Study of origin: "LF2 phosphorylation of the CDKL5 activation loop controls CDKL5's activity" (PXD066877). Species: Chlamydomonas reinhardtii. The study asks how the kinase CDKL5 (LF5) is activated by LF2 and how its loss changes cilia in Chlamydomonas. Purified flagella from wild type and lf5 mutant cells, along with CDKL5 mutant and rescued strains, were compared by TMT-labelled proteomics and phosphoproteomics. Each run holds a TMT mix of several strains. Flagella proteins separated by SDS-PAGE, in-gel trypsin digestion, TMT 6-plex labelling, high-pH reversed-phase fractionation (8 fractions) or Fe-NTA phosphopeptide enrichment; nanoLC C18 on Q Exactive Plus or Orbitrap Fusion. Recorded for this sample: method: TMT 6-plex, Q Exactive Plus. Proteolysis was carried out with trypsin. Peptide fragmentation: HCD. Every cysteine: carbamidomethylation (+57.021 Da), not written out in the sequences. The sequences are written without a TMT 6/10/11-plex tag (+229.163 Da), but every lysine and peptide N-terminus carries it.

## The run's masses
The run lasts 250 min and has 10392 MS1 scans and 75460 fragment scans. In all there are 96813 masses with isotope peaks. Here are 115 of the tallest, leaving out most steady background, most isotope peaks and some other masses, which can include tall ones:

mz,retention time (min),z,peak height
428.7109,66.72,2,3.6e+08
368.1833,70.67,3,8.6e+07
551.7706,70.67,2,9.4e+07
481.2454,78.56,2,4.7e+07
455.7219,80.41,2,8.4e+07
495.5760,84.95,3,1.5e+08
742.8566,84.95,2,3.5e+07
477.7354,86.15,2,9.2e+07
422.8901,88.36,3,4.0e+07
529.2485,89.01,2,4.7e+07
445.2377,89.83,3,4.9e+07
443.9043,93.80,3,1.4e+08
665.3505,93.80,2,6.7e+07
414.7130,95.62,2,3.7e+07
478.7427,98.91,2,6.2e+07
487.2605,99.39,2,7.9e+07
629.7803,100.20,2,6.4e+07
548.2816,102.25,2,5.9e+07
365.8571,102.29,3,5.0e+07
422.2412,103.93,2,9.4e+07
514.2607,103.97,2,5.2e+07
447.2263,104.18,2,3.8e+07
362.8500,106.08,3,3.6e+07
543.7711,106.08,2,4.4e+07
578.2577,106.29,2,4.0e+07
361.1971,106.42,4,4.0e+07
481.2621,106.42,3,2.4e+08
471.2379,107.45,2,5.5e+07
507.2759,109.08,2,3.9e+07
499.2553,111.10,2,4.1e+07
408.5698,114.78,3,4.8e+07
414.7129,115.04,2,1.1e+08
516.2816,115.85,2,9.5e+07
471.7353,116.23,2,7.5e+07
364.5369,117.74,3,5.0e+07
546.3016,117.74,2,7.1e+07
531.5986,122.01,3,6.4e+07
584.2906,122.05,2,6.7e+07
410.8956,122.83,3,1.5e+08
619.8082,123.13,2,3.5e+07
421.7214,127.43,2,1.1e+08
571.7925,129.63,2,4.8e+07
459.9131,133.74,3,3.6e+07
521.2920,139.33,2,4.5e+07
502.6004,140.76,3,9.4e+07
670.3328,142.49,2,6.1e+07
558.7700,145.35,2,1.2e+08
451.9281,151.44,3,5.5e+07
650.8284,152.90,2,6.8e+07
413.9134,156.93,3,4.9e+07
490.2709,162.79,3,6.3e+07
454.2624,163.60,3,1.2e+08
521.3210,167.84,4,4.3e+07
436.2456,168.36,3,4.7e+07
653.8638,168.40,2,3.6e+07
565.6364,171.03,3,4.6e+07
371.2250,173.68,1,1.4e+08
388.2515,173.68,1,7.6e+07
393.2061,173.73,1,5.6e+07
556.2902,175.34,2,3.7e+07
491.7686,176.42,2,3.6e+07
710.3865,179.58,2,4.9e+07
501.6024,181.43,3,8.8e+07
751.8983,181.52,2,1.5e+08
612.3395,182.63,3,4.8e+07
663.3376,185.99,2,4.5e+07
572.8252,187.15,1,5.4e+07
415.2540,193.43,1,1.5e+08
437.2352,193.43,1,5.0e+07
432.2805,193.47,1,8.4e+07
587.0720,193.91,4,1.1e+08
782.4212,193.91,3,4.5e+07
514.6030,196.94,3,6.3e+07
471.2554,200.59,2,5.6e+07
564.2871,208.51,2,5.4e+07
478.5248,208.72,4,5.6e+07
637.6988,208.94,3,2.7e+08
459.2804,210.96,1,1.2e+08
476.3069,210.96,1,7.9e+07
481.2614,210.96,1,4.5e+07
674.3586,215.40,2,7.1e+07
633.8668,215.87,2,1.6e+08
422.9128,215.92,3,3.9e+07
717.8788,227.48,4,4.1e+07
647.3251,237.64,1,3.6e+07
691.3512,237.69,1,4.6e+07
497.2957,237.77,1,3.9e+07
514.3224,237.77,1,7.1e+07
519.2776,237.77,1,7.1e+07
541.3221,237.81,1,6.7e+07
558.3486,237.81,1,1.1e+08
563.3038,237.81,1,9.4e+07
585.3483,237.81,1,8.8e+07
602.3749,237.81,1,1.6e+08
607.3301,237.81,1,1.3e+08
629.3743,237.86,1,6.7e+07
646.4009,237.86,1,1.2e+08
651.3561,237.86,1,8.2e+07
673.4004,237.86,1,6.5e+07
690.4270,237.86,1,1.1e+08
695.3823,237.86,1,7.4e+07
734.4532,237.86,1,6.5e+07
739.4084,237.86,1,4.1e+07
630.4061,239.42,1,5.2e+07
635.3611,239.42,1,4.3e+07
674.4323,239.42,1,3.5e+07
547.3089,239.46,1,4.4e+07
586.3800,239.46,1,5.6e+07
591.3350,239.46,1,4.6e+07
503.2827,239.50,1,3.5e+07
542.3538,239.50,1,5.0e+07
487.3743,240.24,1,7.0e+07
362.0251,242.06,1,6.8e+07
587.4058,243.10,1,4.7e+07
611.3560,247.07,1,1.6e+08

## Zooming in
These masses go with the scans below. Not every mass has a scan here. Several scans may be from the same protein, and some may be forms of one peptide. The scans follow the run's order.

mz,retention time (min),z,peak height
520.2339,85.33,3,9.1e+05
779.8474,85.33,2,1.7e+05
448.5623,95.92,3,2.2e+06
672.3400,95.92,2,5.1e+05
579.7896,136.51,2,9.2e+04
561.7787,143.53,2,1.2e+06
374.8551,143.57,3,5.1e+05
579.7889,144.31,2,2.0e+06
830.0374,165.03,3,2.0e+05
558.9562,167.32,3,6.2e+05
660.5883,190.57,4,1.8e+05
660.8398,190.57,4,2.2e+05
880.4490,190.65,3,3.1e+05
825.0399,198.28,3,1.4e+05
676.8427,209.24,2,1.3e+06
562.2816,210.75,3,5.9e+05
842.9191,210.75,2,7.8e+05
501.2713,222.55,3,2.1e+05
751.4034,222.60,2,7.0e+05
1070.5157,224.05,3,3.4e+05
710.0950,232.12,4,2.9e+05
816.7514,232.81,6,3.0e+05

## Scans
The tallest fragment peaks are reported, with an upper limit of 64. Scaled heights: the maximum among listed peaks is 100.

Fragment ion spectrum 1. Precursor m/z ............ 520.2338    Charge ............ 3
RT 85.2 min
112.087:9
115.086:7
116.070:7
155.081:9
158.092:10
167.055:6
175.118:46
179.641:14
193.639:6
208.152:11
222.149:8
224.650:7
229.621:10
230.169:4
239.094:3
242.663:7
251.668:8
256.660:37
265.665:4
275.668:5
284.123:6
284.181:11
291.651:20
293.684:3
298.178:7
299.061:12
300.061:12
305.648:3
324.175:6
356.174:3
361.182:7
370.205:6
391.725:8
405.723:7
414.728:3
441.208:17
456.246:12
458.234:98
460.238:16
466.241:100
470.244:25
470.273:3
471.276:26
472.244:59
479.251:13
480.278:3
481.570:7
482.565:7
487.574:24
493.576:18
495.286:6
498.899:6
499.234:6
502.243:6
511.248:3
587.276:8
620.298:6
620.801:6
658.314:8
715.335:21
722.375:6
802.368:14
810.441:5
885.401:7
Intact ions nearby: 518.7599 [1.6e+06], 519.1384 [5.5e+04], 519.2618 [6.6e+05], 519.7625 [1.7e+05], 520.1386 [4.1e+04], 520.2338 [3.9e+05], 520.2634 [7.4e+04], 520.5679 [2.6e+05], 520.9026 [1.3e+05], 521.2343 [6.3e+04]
Annotated peaks:
  175.118 y1+
  361.182 y3+
  458.234 y4+
  229.621 y4++
  587.276 y5+
  658.314 y6+
  715.335 y7+
  802.368 y8+
  193.639 b1++
  222.149 b2++
  305.648 b3++
  158.092 y1-NH3+
  441.208 y4-NH3+
  885.401 y9-CH4SO+
  256.660 b3-H3PO4++
  502.243 b8-H3PO4++
  487.574 prec-H3PO4+++
  498.899 prec-CH4SO+++
  284.123 internal-EPG
  112.087 immonium R-NH3
  230.169 intact tag
  499.234 prec-CH4SO+++ iso1
ID: RGS[Phospho]M[Oxidation]SGAEPGER (0.99)
Protein: Ion transport domain-containing protein (CHLRE_02g112200v5, A0A2K3E314)

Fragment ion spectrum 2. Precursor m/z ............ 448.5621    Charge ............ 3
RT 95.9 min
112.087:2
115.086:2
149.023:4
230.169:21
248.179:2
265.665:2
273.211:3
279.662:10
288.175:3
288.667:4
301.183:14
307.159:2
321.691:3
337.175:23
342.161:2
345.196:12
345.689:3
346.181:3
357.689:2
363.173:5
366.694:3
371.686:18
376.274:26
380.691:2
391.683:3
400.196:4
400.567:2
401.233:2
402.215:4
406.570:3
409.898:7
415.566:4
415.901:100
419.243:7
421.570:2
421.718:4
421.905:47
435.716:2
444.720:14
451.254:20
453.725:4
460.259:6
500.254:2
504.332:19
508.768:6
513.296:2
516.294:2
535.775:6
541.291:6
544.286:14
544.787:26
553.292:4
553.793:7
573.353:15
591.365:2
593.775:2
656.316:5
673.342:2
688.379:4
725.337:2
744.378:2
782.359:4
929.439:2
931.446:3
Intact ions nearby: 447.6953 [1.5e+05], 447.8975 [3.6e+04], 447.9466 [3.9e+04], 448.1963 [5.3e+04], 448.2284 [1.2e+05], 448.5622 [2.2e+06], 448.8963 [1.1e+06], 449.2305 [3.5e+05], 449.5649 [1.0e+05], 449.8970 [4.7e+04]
Annotated peaks:
  376.274 y1+
  504.332 y3+
  345.196 b1+
  402.215 b2+
  279.662 b3++
  673.342 b4+
  337.175 b4++
  573.353 y4-H3PO4+
  688.379 y5-H3PO4+
  451.254 y7-H3PO4++
  541.291 b3-NH3+
  656.316 b4-NH3+
  371.686 b5-H3PO4++
  400.196 b6-H3PO4++
  435.716 b7-H3PO4++
  415.901 prec-H3PO4+++
  112.087 immonium R-NH3
  230.169 intact tag
ID: DGRDS[Phospho]GAK (0.99)
Protein: Ion transport domain-containing protein (CHLRE_02g112200v5, A0A2K3E314)

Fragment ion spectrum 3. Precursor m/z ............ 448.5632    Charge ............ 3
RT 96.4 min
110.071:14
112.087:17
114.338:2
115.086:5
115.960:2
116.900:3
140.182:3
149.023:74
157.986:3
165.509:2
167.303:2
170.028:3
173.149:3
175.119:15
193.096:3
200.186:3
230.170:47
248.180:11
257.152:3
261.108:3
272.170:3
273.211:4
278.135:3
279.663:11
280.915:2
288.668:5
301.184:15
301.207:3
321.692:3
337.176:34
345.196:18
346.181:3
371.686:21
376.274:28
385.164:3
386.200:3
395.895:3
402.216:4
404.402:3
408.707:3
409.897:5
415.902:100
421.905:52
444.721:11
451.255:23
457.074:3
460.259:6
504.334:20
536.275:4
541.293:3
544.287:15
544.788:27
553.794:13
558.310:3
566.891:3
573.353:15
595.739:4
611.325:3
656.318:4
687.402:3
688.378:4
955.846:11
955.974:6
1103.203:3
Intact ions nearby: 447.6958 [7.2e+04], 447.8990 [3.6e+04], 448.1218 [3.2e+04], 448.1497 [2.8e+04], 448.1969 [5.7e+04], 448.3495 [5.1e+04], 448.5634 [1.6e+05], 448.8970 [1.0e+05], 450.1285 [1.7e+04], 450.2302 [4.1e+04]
Same precursor as scan 2. Recurring here: scan 2's b1+, b2+, b3++, b4++, y1+ and y3+.
Annotated peaks:
  376.274 y1+
  504.334 y3+
  345.196 b1+
  402.216 b2+
  279.663 b3++
  337.176 b4++
  573.353 y4-H3PO4+
  688.378 y5-H3PO4+
  451.255 y7-H3PO4++
  541.293 b3-NH3+
  656.318 b4-NH3+
  371.686 b5-H3PO4++
  415.902 prec-H3PO4+++
  112.087 immonium R-NH3
  230.170 intact tag
ID: DGRDS[Phospho]GAK (0.99)
Protein: Ion transport domain-containing protein (CHLRE_02g112200v5, A0A2K3E314)

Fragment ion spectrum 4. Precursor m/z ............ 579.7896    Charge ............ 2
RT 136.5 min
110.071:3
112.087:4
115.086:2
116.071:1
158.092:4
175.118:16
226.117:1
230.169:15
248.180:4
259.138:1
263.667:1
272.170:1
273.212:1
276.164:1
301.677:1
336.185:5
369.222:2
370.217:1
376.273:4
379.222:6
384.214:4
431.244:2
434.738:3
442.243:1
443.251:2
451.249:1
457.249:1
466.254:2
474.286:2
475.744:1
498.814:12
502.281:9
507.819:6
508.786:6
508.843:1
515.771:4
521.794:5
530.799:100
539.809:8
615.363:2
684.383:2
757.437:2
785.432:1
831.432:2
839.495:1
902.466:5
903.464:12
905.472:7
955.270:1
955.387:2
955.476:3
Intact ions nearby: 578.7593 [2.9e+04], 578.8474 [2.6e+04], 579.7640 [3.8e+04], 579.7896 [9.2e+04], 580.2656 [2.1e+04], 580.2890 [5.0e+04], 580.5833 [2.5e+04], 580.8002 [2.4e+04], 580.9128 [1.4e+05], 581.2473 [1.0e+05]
Annotated peaks:
  175.118 y1+
  276.164 y2+
  431.244 b3+
  502.281 b4+
  615.363 b5+
  158.092 y1-NH3+
  259.138 y2-NH3+
  684.383 b6-H3PO4+
  785.432 b7-H3PO4+
  474.286 a4+
  530.799 prec-H3PO4++
  112.087 immonium R-NH3
  230.169 intact tag
ID: GGSALS[Phospho]TTR (0.80); else GGSALST[Phospho]TR (0.15)
Protein: Ion transport domain-containing protein (CHLRE_02g112200v5, A0A2K3E314)

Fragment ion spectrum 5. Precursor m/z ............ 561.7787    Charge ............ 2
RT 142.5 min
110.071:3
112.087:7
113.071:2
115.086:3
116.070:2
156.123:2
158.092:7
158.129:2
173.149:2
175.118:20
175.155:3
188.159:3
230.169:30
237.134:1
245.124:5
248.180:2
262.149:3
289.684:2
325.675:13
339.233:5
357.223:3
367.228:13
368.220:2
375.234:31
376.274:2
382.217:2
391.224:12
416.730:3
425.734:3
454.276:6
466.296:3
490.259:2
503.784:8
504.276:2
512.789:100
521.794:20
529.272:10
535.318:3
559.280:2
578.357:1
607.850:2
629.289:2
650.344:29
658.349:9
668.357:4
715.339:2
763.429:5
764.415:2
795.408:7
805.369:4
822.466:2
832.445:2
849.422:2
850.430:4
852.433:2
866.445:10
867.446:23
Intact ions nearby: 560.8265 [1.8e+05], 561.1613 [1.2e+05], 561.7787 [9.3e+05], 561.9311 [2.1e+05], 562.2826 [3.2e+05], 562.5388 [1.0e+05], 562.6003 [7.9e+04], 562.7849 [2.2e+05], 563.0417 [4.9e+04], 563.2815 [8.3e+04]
Annotated peaks:
  175.118 y1+
  262.149 y2+
  375.234 y3+
  490.259 y4+
  367.228 b1+
  466.296 b2+
  158.092 y1-NH3+
  245.124 y2-NH3+
  357.223 y3-H2O+
  559.280 y5-H3PO4+
  658.349 y6-H3PO4+
  535.318 b3-H3PO4+
  650.344 b4-H3PO4+
  325.675 b4-H3PO4++
  763.429 b5-H3PO4+
  382.217 b5-H3PO4++
  425.734 b6-H3PO4++
  339.233 a1+
  512.789 prec-H3PO4++
  110.071 immonium H
  112.087 immonium R-NH3
  230.169 intact tag
ID: HVS[Phospho]DLSR (0.99)
Protein: Ion transport domain-containing protein (CHLRE_02g112200v5, A0A2K3E314)

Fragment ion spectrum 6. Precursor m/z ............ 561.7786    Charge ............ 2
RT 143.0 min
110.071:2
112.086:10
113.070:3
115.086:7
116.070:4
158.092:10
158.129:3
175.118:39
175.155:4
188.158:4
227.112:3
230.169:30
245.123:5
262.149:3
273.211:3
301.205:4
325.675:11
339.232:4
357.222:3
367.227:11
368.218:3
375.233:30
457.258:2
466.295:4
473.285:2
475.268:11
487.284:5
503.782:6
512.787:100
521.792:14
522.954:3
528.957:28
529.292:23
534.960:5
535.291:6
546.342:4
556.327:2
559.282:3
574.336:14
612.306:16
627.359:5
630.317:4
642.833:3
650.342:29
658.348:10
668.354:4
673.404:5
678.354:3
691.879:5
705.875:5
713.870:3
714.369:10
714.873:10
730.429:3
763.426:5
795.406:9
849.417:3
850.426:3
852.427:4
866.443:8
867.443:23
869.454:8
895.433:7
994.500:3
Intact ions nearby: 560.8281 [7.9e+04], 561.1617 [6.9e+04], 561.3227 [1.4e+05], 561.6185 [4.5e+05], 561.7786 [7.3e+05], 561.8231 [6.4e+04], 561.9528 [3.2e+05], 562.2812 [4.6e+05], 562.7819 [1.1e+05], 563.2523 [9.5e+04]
Same precursor as scan 5. Shared peaks include that scan's b1+, b2+, y1+, y2+ and y3+.
Annotated peaks:
  175.118 y1+
  262.149 y2+
  375.233 y3+
  367.227 b1+
  466.295 b2+
  158.092 y1-NH3+
  245.123 y2-NH3+
  357.222 y3-H2O+
  559.282 y5-H3PO4+
  658.348 y6-H3PO4+
  650.342 b4-H3PO4+
  325.675 b4-H3PO4++
  763.426 b5-H3PO4+
  339.232 a1+
  512.787 prec-H3PO4++
  110.071 immonium H
  112.086 immonium R-NH3
  230.169 intact tag
ID: HVS[Phospho]DLSR (0.95)
Protein: Ion transport domain-containing protein (CHLRE_02g112200v5, A0A2K3E314)

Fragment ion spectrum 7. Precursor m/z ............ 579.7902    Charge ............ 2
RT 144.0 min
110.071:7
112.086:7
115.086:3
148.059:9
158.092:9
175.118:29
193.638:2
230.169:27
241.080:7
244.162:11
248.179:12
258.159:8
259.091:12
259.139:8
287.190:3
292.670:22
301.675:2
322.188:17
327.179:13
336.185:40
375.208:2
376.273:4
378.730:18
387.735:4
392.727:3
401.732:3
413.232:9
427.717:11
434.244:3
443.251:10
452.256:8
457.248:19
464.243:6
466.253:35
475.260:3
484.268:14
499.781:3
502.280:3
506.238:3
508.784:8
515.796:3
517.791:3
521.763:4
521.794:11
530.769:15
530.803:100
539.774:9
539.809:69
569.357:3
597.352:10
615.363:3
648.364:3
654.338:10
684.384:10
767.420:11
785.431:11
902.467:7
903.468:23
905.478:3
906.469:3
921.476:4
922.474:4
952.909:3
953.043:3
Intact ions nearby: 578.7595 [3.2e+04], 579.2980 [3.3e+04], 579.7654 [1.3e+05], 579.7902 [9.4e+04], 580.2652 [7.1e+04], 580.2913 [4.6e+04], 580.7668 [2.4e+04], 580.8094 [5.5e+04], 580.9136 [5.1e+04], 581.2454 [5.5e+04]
Annotated peaks:
  175.118 y1+
  464.243 y4+
  648.364 y6+
  287.190 b1+
  158.092 y1-NH3+
  258.159 y2-H2O+
  259.139 y2-NH3+
  413.232 b3-H3PO4+
  484.268 b4-H3PO4+
  597.352 b5-H3PO4+
  684.384 b6-H3PO4+
  785.431 b7-H3PO4+
  530.803 prec-H3PO4++
  112.086 immonium R-NH3
  230.169 intact tag
ID: GGS[Phospho]ALSTTR (0.98)
Protein: Ion transport domain-containing protein (CHLRE_02g112200v5, A0A2K3E314)

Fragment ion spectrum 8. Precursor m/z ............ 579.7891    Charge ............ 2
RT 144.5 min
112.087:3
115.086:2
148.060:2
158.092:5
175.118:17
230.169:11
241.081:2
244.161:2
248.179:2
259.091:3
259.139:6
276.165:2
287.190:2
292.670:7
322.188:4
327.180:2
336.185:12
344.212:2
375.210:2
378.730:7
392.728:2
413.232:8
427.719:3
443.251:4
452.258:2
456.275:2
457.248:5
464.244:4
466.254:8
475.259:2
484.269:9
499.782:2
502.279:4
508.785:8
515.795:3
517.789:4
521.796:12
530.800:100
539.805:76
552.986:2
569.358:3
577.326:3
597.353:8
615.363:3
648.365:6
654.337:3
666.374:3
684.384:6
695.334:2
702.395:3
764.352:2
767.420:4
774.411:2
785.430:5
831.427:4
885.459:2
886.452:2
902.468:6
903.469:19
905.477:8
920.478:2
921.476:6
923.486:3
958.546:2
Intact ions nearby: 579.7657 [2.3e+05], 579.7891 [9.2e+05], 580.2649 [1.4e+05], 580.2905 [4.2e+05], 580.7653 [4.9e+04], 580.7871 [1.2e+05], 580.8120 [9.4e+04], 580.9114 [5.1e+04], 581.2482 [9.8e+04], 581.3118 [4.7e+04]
Same precursor as scan 7. The peaks in common include scan 7's b1+, y1+, y4+ and y6+.
Annotated peaks:
  175.118 y1+
  276.165 y2+
  464.244 y4+
  577.326 y5+
  648.365 y6+
  287.190 b1+
  344.212 b2+
  695.334 b5+
  158.092 y1-NH3+
  259.139 y2-NH3+
  774.411 y8-H3PO4+
  413.232 b3-H3PO4+
  484.269 b4-H3PO4+
  597.353 b5-H3PO4+
  684.384 b6-H3PO4+
  764.352 b6-H2O+
  785.430 b7-H3PO4+
  530.800 prec-H3PO4++
  112.087 immonium R-NH3
  230.169 intact tag
ID: GGS[Phospho]ALSTTR (0.99)
Protein: Ion transport domain-containing protein (CHLRE_02g112200v5, A0A2K3E314)

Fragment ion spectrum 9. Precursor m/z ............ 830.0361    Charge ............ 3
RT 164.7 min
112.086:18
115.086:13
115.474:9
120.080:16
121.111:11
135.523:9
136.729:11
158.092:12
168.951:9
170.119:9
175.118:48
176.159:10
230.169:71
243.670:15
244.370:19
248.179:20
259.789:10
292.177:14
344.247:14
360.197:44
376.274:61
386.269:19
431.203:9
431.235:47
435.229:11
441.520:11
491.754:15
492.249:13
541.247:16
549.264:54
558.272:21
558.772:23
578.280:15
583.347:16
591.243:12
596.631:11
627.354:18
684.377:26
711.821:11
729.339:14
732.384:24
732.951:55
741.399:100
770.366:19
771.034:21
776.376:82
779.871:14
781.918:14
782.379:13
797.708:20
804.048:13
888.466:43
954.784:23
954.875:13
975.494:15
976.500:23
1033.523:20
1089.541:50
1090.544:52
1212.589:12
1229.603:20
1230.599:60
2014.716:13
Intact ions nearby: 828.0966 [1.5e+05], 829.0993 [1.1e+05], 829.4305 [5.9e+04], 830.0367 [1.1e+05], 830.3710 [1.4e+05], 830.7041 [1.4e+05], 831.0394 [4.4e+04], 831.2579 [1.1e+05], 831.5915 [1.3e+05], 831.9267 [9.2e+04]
Annotated peaks:
  175.118 y1+
  360.197 y4+
  431.235 y5+
  627.354 y7+
  684.377 y8+
  741.399 y9+
  888.466 y10+
  975.494 y11+
  1089.541 y13+
  386.269 b1+
  158.092 y1-NH3+
  1229.603 y15-CH4SO+
  583.347 b3-H3PO4+
  292.177 b3-H3PO4++
  491.754 b7-H3PO4++
  549.264 b8-H3PO4++
  112.086 immonium R-NH3
  120.080 immonium F
  230.169 intact tag
  1090.544 y13+ iso1
ID: RQS[Phospho]NNGNDGM[Oxidation]GGSFGGPVAGGAR (0.99)
Protein: Ion transport domain-containing protein (CHLRE_02g112200v5, A0A2K3E314)

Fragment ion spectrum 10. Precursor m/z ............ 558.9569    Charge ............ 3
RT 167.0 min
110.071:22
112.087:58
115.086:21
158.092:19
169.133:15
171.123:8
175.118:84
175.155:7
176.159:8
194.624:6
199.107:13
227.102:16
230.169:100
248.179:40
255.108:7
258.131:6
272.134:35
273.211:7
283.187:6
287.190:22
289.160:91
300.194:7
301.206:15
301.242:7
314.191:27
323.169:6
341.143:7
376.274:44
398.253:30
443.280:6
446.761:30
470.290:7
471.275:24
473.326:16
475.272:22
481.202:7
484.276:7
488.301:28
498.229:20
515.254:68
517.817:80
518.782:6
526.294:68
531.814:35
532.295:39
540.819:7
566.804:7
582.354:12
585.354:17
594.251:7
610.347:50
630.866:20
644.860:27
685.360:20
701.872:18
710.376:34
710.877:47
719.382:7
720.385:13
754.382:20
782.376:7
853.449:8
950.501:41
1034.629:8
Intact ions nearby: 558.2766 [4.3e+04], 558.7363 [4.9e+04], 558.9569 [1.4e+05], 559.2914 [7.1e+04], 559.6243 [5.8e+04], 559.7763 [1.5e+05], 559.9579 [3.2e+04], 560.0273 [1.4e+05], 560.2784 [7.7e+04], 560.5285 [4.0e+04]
Annotated peaks:
  175.118 y1+
  289.160 y2+
  515.254 y4+
  258.131 y4++
  685.360 y6+
  287.190 b1+
  471.275 b3+
  314.191 b4++
  158.092 y1-NH3+
  272.134 y2-NH3+
  498.229 y4-NH3+
  754.382 y7-H3PO4+
  853.449 y8-H3PO4+
  950.501 y9-H3PO4+
  610.347 b4-NH3+
  446.761 b7-H3PO4++
  475.272 b8-H3PO4++
  531.814 b9-H3PO4++
  644.860 b11-H3PO4++
  443.280 a3+
  526.294 prec-H3PO4+++
  199.107 internal-PE-CO
  227.102 internal-PE
  341.143 internal-PEN
  112.087 immonium R-NH3
  230.169 intact tag
ID: GPSRPVS[Phospho]GIPENR (0.99)
Protein: Ion transport domain-containing protein (CHLRE_02g112200v5, A0A2K3E314)

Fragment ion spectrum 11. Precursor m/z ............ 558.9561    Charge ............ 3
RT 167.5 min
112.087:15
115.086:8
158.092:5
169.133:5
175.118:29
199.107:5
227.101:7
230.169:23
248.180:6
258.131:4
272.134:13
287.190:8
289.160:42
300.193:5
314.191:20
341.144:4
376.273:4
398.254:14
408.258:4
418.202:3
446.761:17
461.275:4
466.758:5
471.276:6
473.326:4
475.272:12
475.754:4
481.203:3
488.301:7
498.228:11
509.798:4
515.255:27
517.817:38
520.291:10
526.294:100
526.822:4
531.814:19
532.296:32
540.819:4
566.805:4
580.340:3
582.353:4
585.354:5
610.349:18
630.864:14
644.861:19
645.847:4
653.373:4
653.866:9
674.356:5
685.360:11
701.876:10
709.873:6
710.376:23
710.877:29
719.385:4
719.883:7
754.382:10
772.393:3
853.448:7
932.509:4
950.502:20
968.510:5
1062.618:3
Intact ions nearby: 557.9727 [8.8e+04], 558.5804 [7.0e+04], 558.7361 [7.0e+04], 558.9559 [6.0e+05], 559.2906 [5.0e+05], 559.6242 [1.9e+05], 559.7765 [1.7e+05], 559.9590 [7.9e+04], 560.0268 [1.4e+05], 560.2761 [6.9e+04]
The same precursor as scan 10. Shared peaks include scan 10's b1+, b3+, b4++, y1+, y2+, y4+, y4++ and y6+.
Annotated peaks:
  175.118 y1+
  289.160 y2+
  418.202 y3+
  515.255 y4+
  258.131 y4++
  685.360 y6+
  287.190 b1+
  471.276 b3+
  314.191 b4++
  158.092 y1-NH3+
  272.134 y2-NH3+
  498.228 y4-NH3+
  754.382 y7-H3PO4+
  853.448 y8-H3PO4+
  950.502 y9-H3PO4+
  475.754 y9-H3PO4++
  645.847 y12-H3PO4++
  610.349 b4-NH3+
  446.761 b7-H3PO4++
  475.272 b8-H3PO4++
  1062.618 b9-H3PO4+
  531.814 b9-H3PO4++
  580.340 b10-H3PO4++
  644.861 b11-H3PO4++
  701.876 b12-H3PO4++
  526.294 prec-H3PO4+++
  199.107 internal-PE-CO
  227.101 internal-PE
  341.144 internal-PEN
  112.087 immonium R-NH3
  230.169 intact tag
ID: GPSRPVS[Phospho]GIPENR (0.99)
Protein: Ion transport domain-containing protein (CHLRE_02g112200v5, A0A2K3E314)

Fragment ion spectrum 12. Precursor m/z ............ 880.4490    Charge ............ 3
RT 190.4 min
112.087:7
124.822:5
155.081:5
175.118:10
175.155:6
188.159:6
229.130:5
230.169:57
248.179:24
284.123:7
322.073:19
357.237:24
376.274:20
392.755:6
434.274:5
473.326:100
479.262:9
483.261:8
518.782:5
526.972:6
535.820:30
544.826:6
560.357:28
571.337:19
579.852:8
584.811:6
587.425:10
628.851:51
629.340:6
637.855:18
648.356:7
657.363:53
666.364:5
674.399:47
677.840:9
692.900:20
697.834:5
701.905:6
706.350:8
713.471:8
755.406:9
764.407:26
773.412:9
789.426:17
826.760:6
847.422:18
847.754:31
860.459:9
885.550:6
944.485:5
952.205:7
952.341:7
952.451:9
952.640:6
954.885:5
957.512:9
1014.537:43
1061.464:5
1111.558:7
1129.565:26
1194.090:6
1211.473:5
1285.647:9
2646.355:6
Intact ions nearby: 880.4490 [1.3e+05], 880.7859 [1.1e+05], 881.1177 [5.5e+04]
Annotated peaks:
  376.274 y1+
  473.326 y2+
  560.357 y3+
  674.399 y4+
  789.426 y5+
  860.459 y6+
  957.512 y7+
  479.262 y7++
  1014.537 y8+
  1129.565 y9+
  1285.647 y11+
  587.425 b1+
  584.811 b7++
  677.840 b9++
  706.350 b10++
  1111.558 y9-H2O+
  713.471 b3-H3PO4+
  357.237 b3-H3PO4++
  392.755 b4-H3PO4++
  885.550 b5-H3PO4+
  483.261 b5-H2O++
  518.782 b6-H2O++
  535.820 b7-H3PO4++
  571.337 b8-H3PO4++
  628.851 b9-H3PO4++
  657.363 b10-H3PO4++
  697.834 b10-NH3++
  764.407 b12-H3PO4++
  155.081 internal-GP
  284.123 internal-PAD
  230.169 intact tag
ID: KGS[Phospho]ATANADGVDGPADNSPK (0.99)
Protein: Ion transport domain-containing protein (CHLRE_02g112200v5, A0A2K3E314)

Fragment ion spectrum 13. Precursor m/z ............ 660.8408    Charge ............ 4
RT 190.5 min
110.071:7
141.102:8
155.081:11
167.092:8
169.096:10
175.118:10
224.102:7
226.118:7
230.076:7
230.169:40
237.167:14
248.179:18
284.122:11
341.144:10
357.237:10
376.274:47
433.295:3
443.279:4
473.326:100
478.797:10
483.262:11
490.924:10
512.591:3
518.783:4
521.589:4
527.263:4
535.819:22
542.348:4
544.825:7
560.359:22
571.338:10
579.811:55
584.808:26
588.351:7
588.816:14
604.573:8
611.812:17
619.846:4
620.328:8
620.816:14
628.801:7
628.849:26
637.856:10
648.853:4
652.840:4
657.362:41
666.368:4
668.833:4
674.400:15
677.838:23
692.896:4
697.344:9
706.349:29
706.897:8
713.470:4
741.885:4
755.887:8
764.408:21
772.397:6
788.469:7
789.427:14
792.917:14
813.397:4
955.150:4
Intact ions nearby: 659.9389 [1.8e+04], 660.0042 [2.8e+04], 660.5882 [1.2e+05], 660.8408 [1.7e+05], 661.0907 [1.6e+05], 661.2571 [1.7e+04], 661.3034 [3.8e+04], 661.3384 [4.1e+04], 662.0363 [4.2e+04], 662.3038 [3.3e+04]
Annotated peaks:
  376.274 y1+
  473.326 y2+
  237.167 y2++
  560.359 y3+
  674.400 y4+
  789.427 y5+
  584.808 b7++
  620.328 b8++
  677.838 b9++
  706.349 b10++
  755.887 b11++
  813.397 b12++
  542.348 y3-H2O+
  772.397 y5-NH3+
  713.470 b3-H3PO4+
  357.237 b3-H3PO4++
  443.279 b5-H3PO4++
  483.262 b5-H2O++
  478.797 b6-H3PO4++
  518.783 b6-H2O++
  535.819 b7-H3PO4++
  571.338 b8-H3PO4++
  611.812 b8-NH3++
  628.849 b9-H3PO4++
  668.833 b9-H2O++
  657.362 b10-H3PO4++
  697.344 b10-H2O++
  706.897 b11-H3PO4++
  764.408 b12-H3PO4++
  792.917 b13-H3PO4++
  141.102 internal-PA-CO
  155.081 internal-GP
  169.096 internal-PA
  226.118 internal-GPA
  230.076 internal-DN
  284.122 internal-PAD
  341.144 internal-DGPA
  230.169 intact tag
ID: KGS[Phospho]ATANADGVDGPADNSPK isolated at M+1 (0.90); else KGSAT[Phospho]ANADGVDGPADNSPK isolated at M+1 (0.10)
Protein: Ion transport domain-containing protein (CHLRE_02g112200v5, A0A2K3E314)

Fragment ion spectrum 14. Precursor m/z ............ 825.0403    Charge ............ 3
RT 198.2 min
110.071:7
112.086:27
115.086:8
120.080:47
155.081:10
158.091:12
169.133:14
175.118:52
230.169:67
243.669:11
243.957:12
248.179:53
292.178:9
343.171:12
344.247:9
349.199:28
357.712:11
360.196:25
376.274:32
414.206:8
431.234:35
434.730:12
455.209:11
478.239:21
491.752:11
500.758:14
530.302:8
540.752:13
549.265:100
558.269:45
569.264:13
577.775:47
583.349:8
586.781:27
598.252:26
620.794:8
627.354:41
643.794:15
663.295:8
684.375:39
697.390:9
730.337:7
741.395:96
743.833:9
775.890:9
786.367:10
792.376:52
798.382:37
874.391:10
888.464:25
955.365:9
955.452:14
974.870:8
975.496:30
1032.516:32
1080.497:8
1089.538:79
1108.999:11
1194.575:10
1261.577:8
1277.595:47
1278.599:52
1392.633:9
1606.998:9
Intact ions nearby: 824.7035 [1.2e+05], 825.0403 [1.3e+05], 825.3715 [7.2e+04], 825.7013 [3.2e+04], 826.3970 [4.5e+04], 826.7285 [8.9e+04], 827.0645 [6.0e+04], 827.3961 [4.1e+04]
Annotated peaks:
  175.118 y1+
  360.196 y4+
  431.234 y5+
  530.302 y6+
  627.354 y7+
  684.375 y8+
  741.395 y9+
  888.464 y10+
  975.496 y11+
  1032.516 y12+
  1089.538 y13+
  1277.595 y15+
  1392.633 y16+
  455.209 b5++
  598.252 b8++
  158.091 y1-NH3+
  343.171 y4-NH3+
  414.206 y5-NH3+
  583.349 b3-H3PO4+
  292.178 b3-H3PO4++
  697.390 b4-H3PO4+
  349.199 b4-H3PO4++
  434.730 b6-H3PO4++
  491.752 b7-H3PO4++
  549.265 b8-H3PO4++
  577.775 b9-H3PO4++
  743.833 b13-H3PO4++
  874.391 b16-H3PO4++
  155.081 internal-GP
  112.086 immonium R-NH3
  120.080 immonium F
  230.169 intact tag
  1278.599 y15+ iso1
ID: RQS[Phospho]NNGNDGMGGSFGGPVAGGAR isolated at M+1 (0.99)
Protein: Ion transport domain-containing protein (CHLRE_02g112200v5, A0A2K3E314)

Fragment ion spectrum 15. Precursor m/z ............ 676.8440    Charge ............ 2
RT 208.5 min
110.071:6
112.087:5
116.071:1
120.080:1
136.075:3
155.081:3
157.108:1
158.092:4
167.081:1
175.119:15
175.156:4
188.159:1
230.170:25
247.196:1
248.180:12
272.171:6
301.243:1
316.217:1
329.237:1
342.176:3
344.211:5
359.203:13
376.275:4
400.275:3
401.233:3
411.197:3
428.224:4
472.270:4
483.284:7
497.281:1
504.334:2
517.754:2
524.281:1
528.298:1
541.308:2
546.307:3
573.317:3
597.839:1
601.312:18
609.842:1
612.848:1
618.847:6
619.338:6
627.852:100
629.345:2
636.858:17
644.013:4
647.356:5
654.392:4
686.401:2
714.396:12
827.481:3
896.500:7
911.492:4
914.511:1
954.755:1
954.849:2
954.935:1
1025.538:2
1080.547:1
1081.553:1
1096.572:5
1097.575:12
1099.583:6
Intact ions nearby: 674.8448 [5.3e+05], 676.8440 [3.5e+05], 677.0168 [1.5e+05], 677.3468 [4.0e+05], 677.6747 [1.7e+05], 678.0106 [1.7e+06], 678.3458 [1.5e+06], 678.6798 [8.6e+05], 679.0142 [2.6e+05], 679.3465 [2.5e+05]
Annotated peaks:
  175.119 y1+
  359.203 y3+
  344.211 b1+
  401.233 b2+
  472.270 b3+
  601.312 b4+
  714.396 b5+
  827.481 b6+
  157.108 y1-H2O+
  158.092 y1-NH3+
  342.176 y3-NH3+
  428.224 y4-H3PO4+
  541.308 y5-H3PO4+
  654.392 y6-H3PO4+
  911.492 y9-H3PO4+
  896.500 b7-H3PO4+
  316.217 a1+
  573.317 a4+
  686.401 a5+
  627.852 prec-H3PO4++
  112.087 immonium R-NH3
  230.170 intact tag
ID: NGAELLS[Phospho]PSR (0.99)
Protein: Ion transport domain-containing protein (CHLRE_02g112200v5, A0A2K3E314)

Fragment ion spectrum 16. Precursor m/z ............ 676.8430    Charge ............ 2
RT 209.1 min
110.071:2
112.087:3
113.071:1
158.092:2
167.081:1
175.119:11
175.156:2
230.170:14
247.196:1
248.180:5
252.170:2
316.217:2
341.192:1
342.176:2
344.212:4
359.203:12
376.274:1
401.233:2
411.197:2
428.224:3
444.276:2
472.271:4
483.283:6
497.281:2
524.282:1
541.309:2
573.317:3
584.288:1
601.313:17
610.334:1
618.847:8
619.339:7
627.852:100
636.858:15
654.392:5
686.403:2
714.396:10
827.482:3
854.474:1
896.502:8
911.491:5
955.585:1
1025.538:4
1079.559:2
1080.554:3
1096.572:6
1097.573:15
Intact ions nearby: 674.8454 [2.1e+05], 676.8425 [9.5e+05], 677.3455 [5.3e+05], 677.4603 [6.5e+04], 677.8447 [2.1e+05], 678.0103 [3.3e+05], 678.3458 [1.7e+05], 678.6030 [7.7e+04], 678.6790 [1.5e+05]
Same precursor as scan 15. Shared peaks include that scan's b1+, b2+, b3+, b4+, b5+, b6+, y1+ and y3+.
Annotated peaks:
  175.119 y1+
  359.203 y3+
  344.212 b1+
  401.233 b2+
  472.271 b3+
  601.313 b4+
  714.396 b5+
  827.482 b6+
  158.092 y1-NH3+
  341.192 y3-H2O+
  342.176 y3-NH3+
  428.224 y4-H3PO4+
  541.309 y5-H3PO4+
  654.392 y6-H3PO4+
  854.474 y8-H3PO4+
  911.491 y9-H3PO4+
  584.288 b4-NH3+
  896.502 b7-H3PO4+
  316.217 a1+
  444.276 a3+
  573.317 a4+
  686.403 a5+
  627.852 prec-H3PO4++
  112.087 immonium R-NH3
  230.170 intact tag
ID: NGAELLS[Phospho]PSR (0.99)
Protein: Ion transport domain-containing protein (CHLRE_02g112200v5, A0A2K3E314)

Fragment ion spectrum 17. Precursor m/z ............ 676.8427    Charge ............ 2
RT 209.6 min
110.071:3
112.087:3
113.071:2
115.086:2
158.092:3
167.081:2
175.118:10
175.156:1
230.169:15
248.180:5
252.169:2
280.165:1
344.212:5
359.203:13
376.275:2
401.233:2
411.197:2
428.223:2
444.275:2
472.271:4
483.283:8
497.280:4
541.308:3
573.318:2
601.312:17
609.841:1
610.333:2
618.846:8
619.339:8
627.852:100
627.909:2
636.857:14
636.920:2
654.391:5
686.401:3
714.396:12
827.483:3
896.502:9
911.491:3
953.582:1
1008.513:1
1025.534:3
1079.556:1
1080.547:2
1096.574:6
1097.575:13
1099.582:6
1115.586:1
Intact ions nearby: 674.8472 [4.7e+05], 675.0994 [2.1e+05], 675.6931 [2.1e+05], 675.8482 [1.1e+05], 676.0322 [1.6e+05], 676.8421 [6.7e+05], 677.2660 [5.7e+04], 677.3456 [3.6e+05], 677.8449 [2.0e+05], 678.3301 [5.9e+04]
The same precursor as scan 16. The peaks in common include scan 16's b1+, b2+, b3+, b4+, b5+, b6+, y1+ and y3+.
Annotated peaks:
  175.118 y1+
  359.203 y3+
  344.212 b1+
  401.233 b2+
  472.271 b3+
  601.312 b4+
  714.396 b5+
  827.483 b6+
  158.092 y1-NH3+
  428.223 y4-H3PO4+
  541.308 y5-H3PO4+
  654.391 y6-H3PO4+
  911.491 y9-H3PO4+
  896.502 b7-H3PO4+
  444.275 a3+
  573.318 a4+
  686.401 a5+
  627.852 prec-H3PO4++
  112.087 immonium R-NH3
  230.169 intact tag
ID: NGAELLS[Phospho]PSR (0.99)
Protein: Ion transport domain-containing protein (CHLRE_02g112200v5, A0A2K3E314)

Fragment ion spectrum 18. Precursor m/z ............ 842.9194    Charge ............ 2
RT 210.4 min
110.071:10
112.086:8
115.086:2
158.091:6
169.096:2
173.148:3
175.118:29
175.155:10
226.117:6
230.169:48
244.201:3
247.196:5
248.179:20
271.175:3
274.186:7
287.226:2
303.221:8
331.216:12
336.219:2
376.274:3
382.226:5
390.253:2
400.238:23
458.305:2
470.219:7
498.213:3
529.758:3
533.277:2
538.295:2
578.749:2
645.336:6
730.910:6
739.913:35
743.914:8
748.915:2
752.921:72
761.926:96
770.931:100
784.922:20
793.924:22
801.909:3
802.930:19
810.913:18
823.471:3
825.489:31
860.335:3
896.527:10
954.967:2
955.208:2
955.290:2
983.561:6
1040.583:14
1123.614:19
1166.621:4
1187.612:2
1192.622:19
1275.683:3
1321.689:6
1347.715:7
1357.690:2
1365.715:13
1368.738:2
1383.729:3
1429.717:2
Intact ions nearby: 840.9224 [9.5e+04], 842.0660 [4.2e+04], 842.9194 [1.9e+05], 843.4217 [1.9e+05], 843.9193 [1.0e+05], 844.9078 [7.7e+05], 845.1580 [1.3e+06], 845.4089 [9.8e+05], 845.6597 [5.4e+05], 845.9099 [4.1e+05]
Annotated peaks:
  175.118 y1+
  458.305 y4+
  825.489 y9+
  896.527 y10+
  983.561 y11+
  1040.583 y12+
  1187.612 y13+
  331.216 b1+
  498.213 b2+
  860.335 b6+
  158.091 y1-NH3+
  271.175 y2-NH3+
  1123.614 y13-CH4SO+
  400.238 b2-H3PO4+
  303.221 a1+
  470.219 a2+
  793.924 prec-H3PO4++
  810.913 prec-CH4SO++
  226.117 internal-PAG
  112.086 immonium R-NH3
  230.169 intact tag
ID: TS[Phospho]M[Oxidation]GSAPAGAAAVIR (0.98)
Protein: Ion transport domain-containing protein (CHLRE_02g112200v5, A0A2K3E314)

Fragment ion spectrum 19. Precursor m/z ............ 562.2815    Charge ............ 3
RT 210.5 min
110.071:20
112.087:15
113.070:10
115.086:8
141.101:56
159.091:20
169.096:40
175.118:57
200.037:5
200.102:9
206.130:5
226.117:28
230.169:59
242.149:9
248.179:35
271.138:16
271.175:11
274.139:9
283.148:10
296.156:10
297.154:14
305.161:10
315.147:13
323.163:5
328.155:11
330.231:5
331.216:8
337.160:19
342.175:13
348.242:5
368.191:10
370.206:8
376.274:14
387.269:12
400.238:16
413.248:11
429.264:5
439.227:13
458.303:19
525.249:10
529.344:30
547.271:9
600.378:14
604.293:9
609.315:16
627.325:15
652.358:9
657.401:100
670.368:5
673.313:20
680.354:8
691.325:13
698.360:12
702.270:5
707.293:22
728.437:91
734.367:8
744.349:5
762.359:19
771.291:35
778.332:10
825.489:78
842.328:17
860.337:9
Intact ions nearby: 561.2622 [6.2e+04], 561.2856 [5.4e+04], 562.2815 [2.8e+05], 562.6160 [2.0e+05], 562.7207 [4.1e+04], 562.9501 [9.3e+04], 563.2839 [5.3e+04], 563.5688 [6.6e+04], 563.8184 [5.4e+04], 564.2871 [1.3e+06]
Same neutral mass as scan 18, in a different charge state and at about the same time. Shared peaks include scan 18's b1+, b6+, y1+, y4+ and y9+.
Annotated peaks:
  175.118 y1+
  387.269 y3+
  458.303 y4+
  529.344 y5+
  600.378 y6+
  657.401 y7+
  728.437 y8+
  825.489 y9+
  413.248 y9++
  331.216 b1+
  702.270 b4+
  860.337 b6+
  271.175 y2-NH3+
  400.238 b2-H3PO4+
  547.271 b3-H3PO4+
  604.293 b4-H3PO4+
  691.325 b5-H3PO4+
  771.291 b5-H2O+
  762.359 b6-H3PO4+
  842.328 b6-H2O+
  141.101 internal-AP-CO
  169.096 internal-AP
  200.102 internal-AGA
  226.117 internal-PAG
  242.149 internal-AAV
  271.138 internal-AGAA
  297.154 internal-APAG
  368.191 internal-PAGAA
  439.227 internal-PAGAAA
  112.087 immonium R-NH3
  230.169 intact tag
ID: TS[Phospho]M[Oxidation]GSAPAGAAAVIR (0.98)
Protein: Ion transport domain-containing protein (CHLRE_02g112200v5, A0A2K3E314)

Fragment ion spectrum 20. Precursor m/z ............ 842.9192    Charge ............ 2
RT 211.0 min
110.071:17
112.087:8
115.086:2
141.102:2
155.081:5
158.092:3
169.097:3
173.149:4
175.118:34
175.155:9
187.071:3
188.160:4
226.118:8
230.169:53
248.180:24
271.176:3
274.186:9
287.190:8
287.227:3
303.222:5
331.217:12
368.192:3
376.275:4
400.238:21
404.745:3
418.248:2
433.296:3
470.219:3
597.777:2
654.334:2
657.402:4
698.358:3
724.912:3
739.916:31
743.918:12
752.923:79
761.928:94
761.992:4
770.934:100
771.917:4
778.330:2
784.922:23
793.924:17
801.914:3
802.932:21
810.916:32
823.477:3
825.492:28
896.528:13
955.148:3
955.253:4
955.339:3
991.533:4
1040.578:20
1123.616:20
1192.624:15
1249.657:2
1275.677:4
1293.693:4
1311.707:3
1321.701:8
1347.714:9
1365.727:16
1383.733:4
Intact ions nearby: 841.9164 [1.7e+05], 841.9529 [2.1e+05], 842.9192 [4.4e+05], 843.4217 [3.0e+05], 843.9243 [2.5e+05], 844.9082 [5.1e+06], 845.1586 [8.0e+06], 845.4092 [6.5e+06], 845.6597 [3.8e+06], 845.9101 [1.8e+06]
Annotated peaks:
  175.118 y1+
  657.402 y7+
  825.492 y9+
  896.528 y10+
  331.217 b1+
  418.248 b2+
  158.092 y1-NH3+
  271.176 y2-NH3+
  400.238 b2-H2O+
  303.222 a1+
  793.924 prec-H3PO4++
  810.916 prec-CH4SO++
  112.087 immonium R-NH3
  230.169 intact tag
ID: TSM[Oxidation]GS[Phospho]APAGAAAVIR (0.45); else TS[Phospho]M[Oxidation]GSAPAGAAAVIR (0.45)
Protein: Ion transport domain-containing protein (CHLRE_02g112200v5, A0A2K3E314)

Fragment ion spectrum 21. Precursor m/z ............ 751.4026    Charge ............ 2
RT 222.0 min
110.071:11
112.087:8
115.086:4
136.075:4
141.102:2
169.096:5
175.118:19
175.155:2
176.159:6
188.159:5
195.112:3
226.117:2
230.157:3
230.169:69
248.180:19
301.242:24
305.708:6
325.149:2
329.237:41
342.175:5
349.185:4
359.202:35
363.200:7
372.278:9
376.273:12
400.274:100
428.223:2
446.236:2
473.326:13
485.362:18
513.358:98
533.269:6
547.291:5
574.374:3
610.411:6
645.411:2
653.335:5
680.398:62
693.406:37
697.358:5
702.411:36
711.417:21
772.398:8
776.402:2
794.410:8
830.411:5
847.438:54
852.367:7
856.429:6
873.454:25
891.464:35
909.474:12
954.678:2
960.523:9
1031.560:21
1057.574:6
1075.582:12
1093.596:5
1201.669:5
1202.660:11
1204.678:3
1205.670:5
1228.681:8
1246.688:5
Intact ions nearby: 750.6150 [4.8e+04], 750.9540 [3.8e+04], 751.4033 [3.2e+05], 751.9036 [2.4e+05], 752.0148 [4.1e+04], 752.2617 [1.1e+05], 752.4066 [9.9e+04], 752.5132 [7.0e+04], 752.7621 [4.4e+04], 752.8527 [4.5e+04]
Annotated peaks:
  175.118 y1+
  359.202 y3+
  329.237 b1+
  400.274 b2+
  513.358 b3+
  610.411 b4+
  342.175 y3-NH3+
  428.223 y4-H3PO4+
  697.358 y7-H3PO4+
  349.185 y7-H3PO4++
  794.410 y8-H3PO4+
  891.464 y9-H3PO4+
  446.236 y9-H3PO4++
  1075.582 y11-H3PO4+
  301.242 a1+
  372.278 a2+
  485.362 a3+
  702.411 prec-H3PO4++
  141.102 internal-PA-CO
  169.096 internal-PA
  195.112 internal-PP
  363.200 internal-PPPA
  112.087 immonium R-NH3
  230.169 intact tag
ID: VALPPPATS[Phospho]PSR (0.85); else VALPPPAT[Phospho]SPSR (0.10)
Protein: Ion transport domain-containing protein (CHLRE_02g112200v5, A0A2K3E314)

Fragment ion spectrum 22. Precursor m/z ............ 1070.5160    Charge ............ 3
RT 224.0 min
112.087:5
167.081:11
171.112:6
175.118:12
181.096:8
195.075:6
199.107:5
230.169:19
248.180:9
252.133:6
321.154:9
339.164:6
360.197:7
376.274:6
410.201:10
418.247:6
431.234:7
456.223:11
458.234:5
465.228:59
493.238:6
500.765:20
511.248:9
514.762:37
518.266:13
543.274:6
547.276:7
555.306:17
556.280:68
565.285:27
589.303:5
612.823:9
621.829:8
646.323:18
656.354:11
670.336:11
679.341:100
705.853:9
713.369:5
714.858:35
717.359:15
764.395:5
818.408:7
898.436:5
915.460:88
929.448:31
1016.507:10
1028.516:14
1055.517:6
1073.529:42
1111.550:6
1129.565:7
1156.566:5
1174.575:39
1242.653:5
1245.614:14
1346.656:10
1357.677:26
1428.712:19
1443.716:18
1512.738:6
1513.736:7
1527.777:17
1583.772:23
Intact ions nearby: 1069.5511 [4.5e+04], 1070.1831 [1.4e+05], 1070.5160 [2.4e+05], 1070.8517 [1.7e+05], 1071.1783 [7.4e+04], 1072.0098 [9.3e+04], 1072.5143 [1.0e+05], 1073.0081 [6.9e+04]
Annotated peaks:
  175.118 y1+
  360.197 y4+
  431.234 y5+
  518.266 y6+
  589.303 y7+
  646.323 y8+
  717.359 y9+
  818.408 y10+
  915.460 y11+
  458.234 y11++
  1016.507 y12+
  1073.529 y13+
  1174.575 y14+
  1245.614 y15+
  1346.656 y16+
  1443.716 y17+
  418.247 b2+
  555.306 b3+
  656.354 b4+
  713.369 b5+
  929.448 b7+
  465.228 b7++
  1028.516 b8+
  514.762 b8++
  1129.565 b9+
  565.285 b9++
  1242.653 b10+
  621.829 b10++
  1357.677 b11+
  679.341 b11++
  1428.712 b12+
  714.858 b12++
  1527.777 b13+
  764.395 b13++
  898.436 y11-NH3+
  1055.517 y13-H2O+
  1156.566 y14-H2O+
  1512.738 y18-H3PO4+
  1583.772 y19-H3PO4+
  456.223 b7-H2O++
  1111.550 b9-H2O+
  556.280 b9-H2O++
  612.823 b10-H2O++
  670.336 b11-H2O++
  705.853 b12-H2O++
  171.112 internal-AV
  181.096 internal-PT-H2O
  199.107 internal-PT
  112.087 immonium R-NH3
  230.169 intact tag
  1513.736 y18-H3PO4+ iso1
ID: TSHTGTDVTLDAVAS[Phospho]PTATGTPTAGASAGGAR isolated at M+1 (0.99)
Protein: Ion transport domain-containing protein (CHLRE_02g112200v5, A0A2K3E314)

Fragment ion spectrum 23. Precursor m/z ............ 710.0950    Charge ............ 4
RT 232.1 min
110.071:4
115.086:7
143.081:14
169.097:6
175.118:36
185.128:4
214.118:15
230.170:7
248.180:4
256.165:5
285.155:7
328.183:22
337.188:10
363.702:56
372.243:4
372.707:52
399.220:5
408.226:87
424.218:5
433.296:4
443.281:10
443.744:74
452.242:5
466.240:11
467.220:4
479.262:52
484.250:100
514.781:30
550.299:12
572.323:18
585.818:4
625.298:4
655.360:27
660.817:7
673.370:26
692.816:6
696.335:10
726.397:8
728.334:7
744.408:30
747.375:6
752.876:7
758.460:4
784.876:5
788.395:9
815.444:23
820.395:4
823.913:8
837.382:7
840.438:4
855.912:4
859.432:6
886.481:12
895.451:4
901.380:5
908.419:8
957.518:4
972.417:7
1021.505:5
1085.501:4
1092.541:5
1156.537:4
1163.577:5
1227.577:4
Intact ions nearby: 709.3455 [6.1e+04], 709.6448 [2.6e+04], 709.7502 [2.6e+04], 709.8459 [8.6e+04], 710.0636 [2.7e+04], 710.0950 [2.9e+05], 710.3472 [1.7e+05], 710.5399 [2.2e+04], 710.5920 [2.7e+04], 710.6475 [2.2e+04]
Annotated peaks:
  175.118 y1+
  484.250 y4+
  372.243 b2+
  443.281 b3+
  572.323 b4+
  673.370 b5+
  744.408 b6+
  815.444 b7+
  886.481 b8+
  957.518 b9+
  466.240 y4-H2O+
  467.220 y4-NH3+
  692.816 y13-H3PO4++
  728.334 y14-H3PO4++
  784.876 y15-H3PO4++
  820.395 y16-H3PO4++
  855.912 y17-H3PO4++
  655.360 b5-H2O+
  726.397 b6-H2O+
  214.118 internal-AAA
  256.165 internal-AAL
  285.155 internal-AAAA
  230.170 intact tag
ID: AAAETAAAAAAALAASGSDRPM[Oxidation]T[Phospho]PPDR isolated at M+1 (0.50); else AAAETAAAAAAALAAS[Phospho]GSDRPM[Oxidation]TPPDR isolated at M+1 (0.25); else AAAETAAAAAAALAASGS[Phospho]DRPM[Oxidation]TPPDR isolated at M+1 (0.25)
Protein: Ion transport domain-containing protein (CHLRE_02g112200v5, A0A2K3E314)

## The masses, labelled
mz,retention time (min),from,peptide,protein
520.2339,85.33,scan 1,RGS[Phospho]M[Oxidation]SGAEPGER,Ion transport domain-containing protein (A0A2K3E314)
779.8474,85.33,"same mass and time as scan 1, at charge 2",RGS[Phospho]M[Oxidation]SGAEPGER,Ion transport domain-containing protein (A0A2K3E314)
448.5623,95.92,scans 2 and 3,DGRDS[Phospho]GAK,Ion transport domain-containing protein (A0A2K3E314)
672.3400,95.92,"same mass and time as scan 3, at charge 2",DGRDS[Phospho]GAK,Ion transport domain-containing protein (A0A2K3E314)
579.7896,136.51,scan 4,GGSALS[Phospho]TTR (site uncertain),Ion transport domain-containing protein (A0A2K3E314)
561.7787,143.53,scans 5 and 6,HVS[Phospho]DLSR,Ion transport domain-containing protein (A0A2K3E314)
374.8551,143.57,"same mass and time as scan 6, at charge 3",HVS[Phospho]DLSR,Ion transport domain-containing protein (A0A2K3E314)
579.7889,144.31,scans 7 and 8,GGS[Phospho]ALSTTR,Ion transport domain-containing protein (A0A2K3E314)
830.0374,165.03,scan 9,RQS[Phospho]NNGNDGM[Oxidation]GGSFGGPVAGGAR,Ion transport domain-containing protein (A0A2K3E314)
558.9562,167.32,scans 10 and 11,GPSRPVS[Phospho]GIPENR,Ion transport domain-containing protein (A0A2K3E314)
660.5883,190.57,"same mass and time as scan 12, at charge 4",KGS[Phospho]ATANADGVDGPADNSPK,Ion transport domain-containing protein (A0A2K3E314)
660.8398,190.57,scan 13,KGS[Phospho]ATANADGVDGPADNSPK isolated at M+1 (site uncertain),Ion transport domain-containing protein (A0A2K3E314)
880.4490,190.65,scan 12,KGS[Phospho]ATANADGVDGPADNSPK,Ion transport domain-containing protein (A0A2K3E314)
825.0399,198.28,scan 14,RQS[Phospho]NNGNDGMGGSFGGPVAGGAR isolated at M+1,Ion transport domain-containing protein (A0A2K3E314)
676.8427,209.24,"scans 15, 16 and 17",NGAELLS[Phospho]PSR,Ion transport domain-containing protein (A0A2K3E314)
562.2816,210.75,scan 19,TS[Phospho]M[Oxidation]GSAPAGAAAVIR,Ion transport domain-containing protein (A0A2K3E314)
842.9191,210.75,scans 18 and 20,TS[Phospho]M[Oxidation]GSAPAGAAAVIR,Ion transport domain-containing protein (A0A2K3E314)
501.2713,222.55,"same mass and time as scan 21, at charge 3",VALPPPATS[Phospho]PSR (site uncertain),Ion transport domain-containing protein (A0A2K3E314)
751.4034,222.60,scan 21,VALPPPATS[Phospho]PSR (site uncertain),Ion transport domain-containing protein (A0A2K3E314)
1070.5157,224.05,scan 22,TSHTGTDVTLDAVAS[Phospho]PTATGTPTAGASAGGAR isolated at M+1,Ion transport domain-containing protein (A0A2K3E314)
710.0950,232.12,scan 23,AAAETAAAAAAALAASGSDRPM[Oxidation]T[Phospho]PPDR isolated at M+1 (site uncertain),Ion transport domain-containing protein (A0A2K3E314)
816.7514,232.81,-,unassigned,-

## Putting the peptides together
- Scans 1, 2, 3, 4, 5, 6, 7, 8, 9, 10, 11, 12, 13, 14, 15, 16, 17, 18, 19, 20, 21, 22 and 23: 12 peptides of Ion transport domain-containing protein (CHLRE_02g112200v5, A0A2K3E314). These scans cover residues 7-26, 1306-1332, 1403-1414, 1434-1443, 1478-1509, 1764-1770, 1800-1807, 2481-2503, 2560-2572, 2701-2727 and 2817-2825 of its 2986 residues.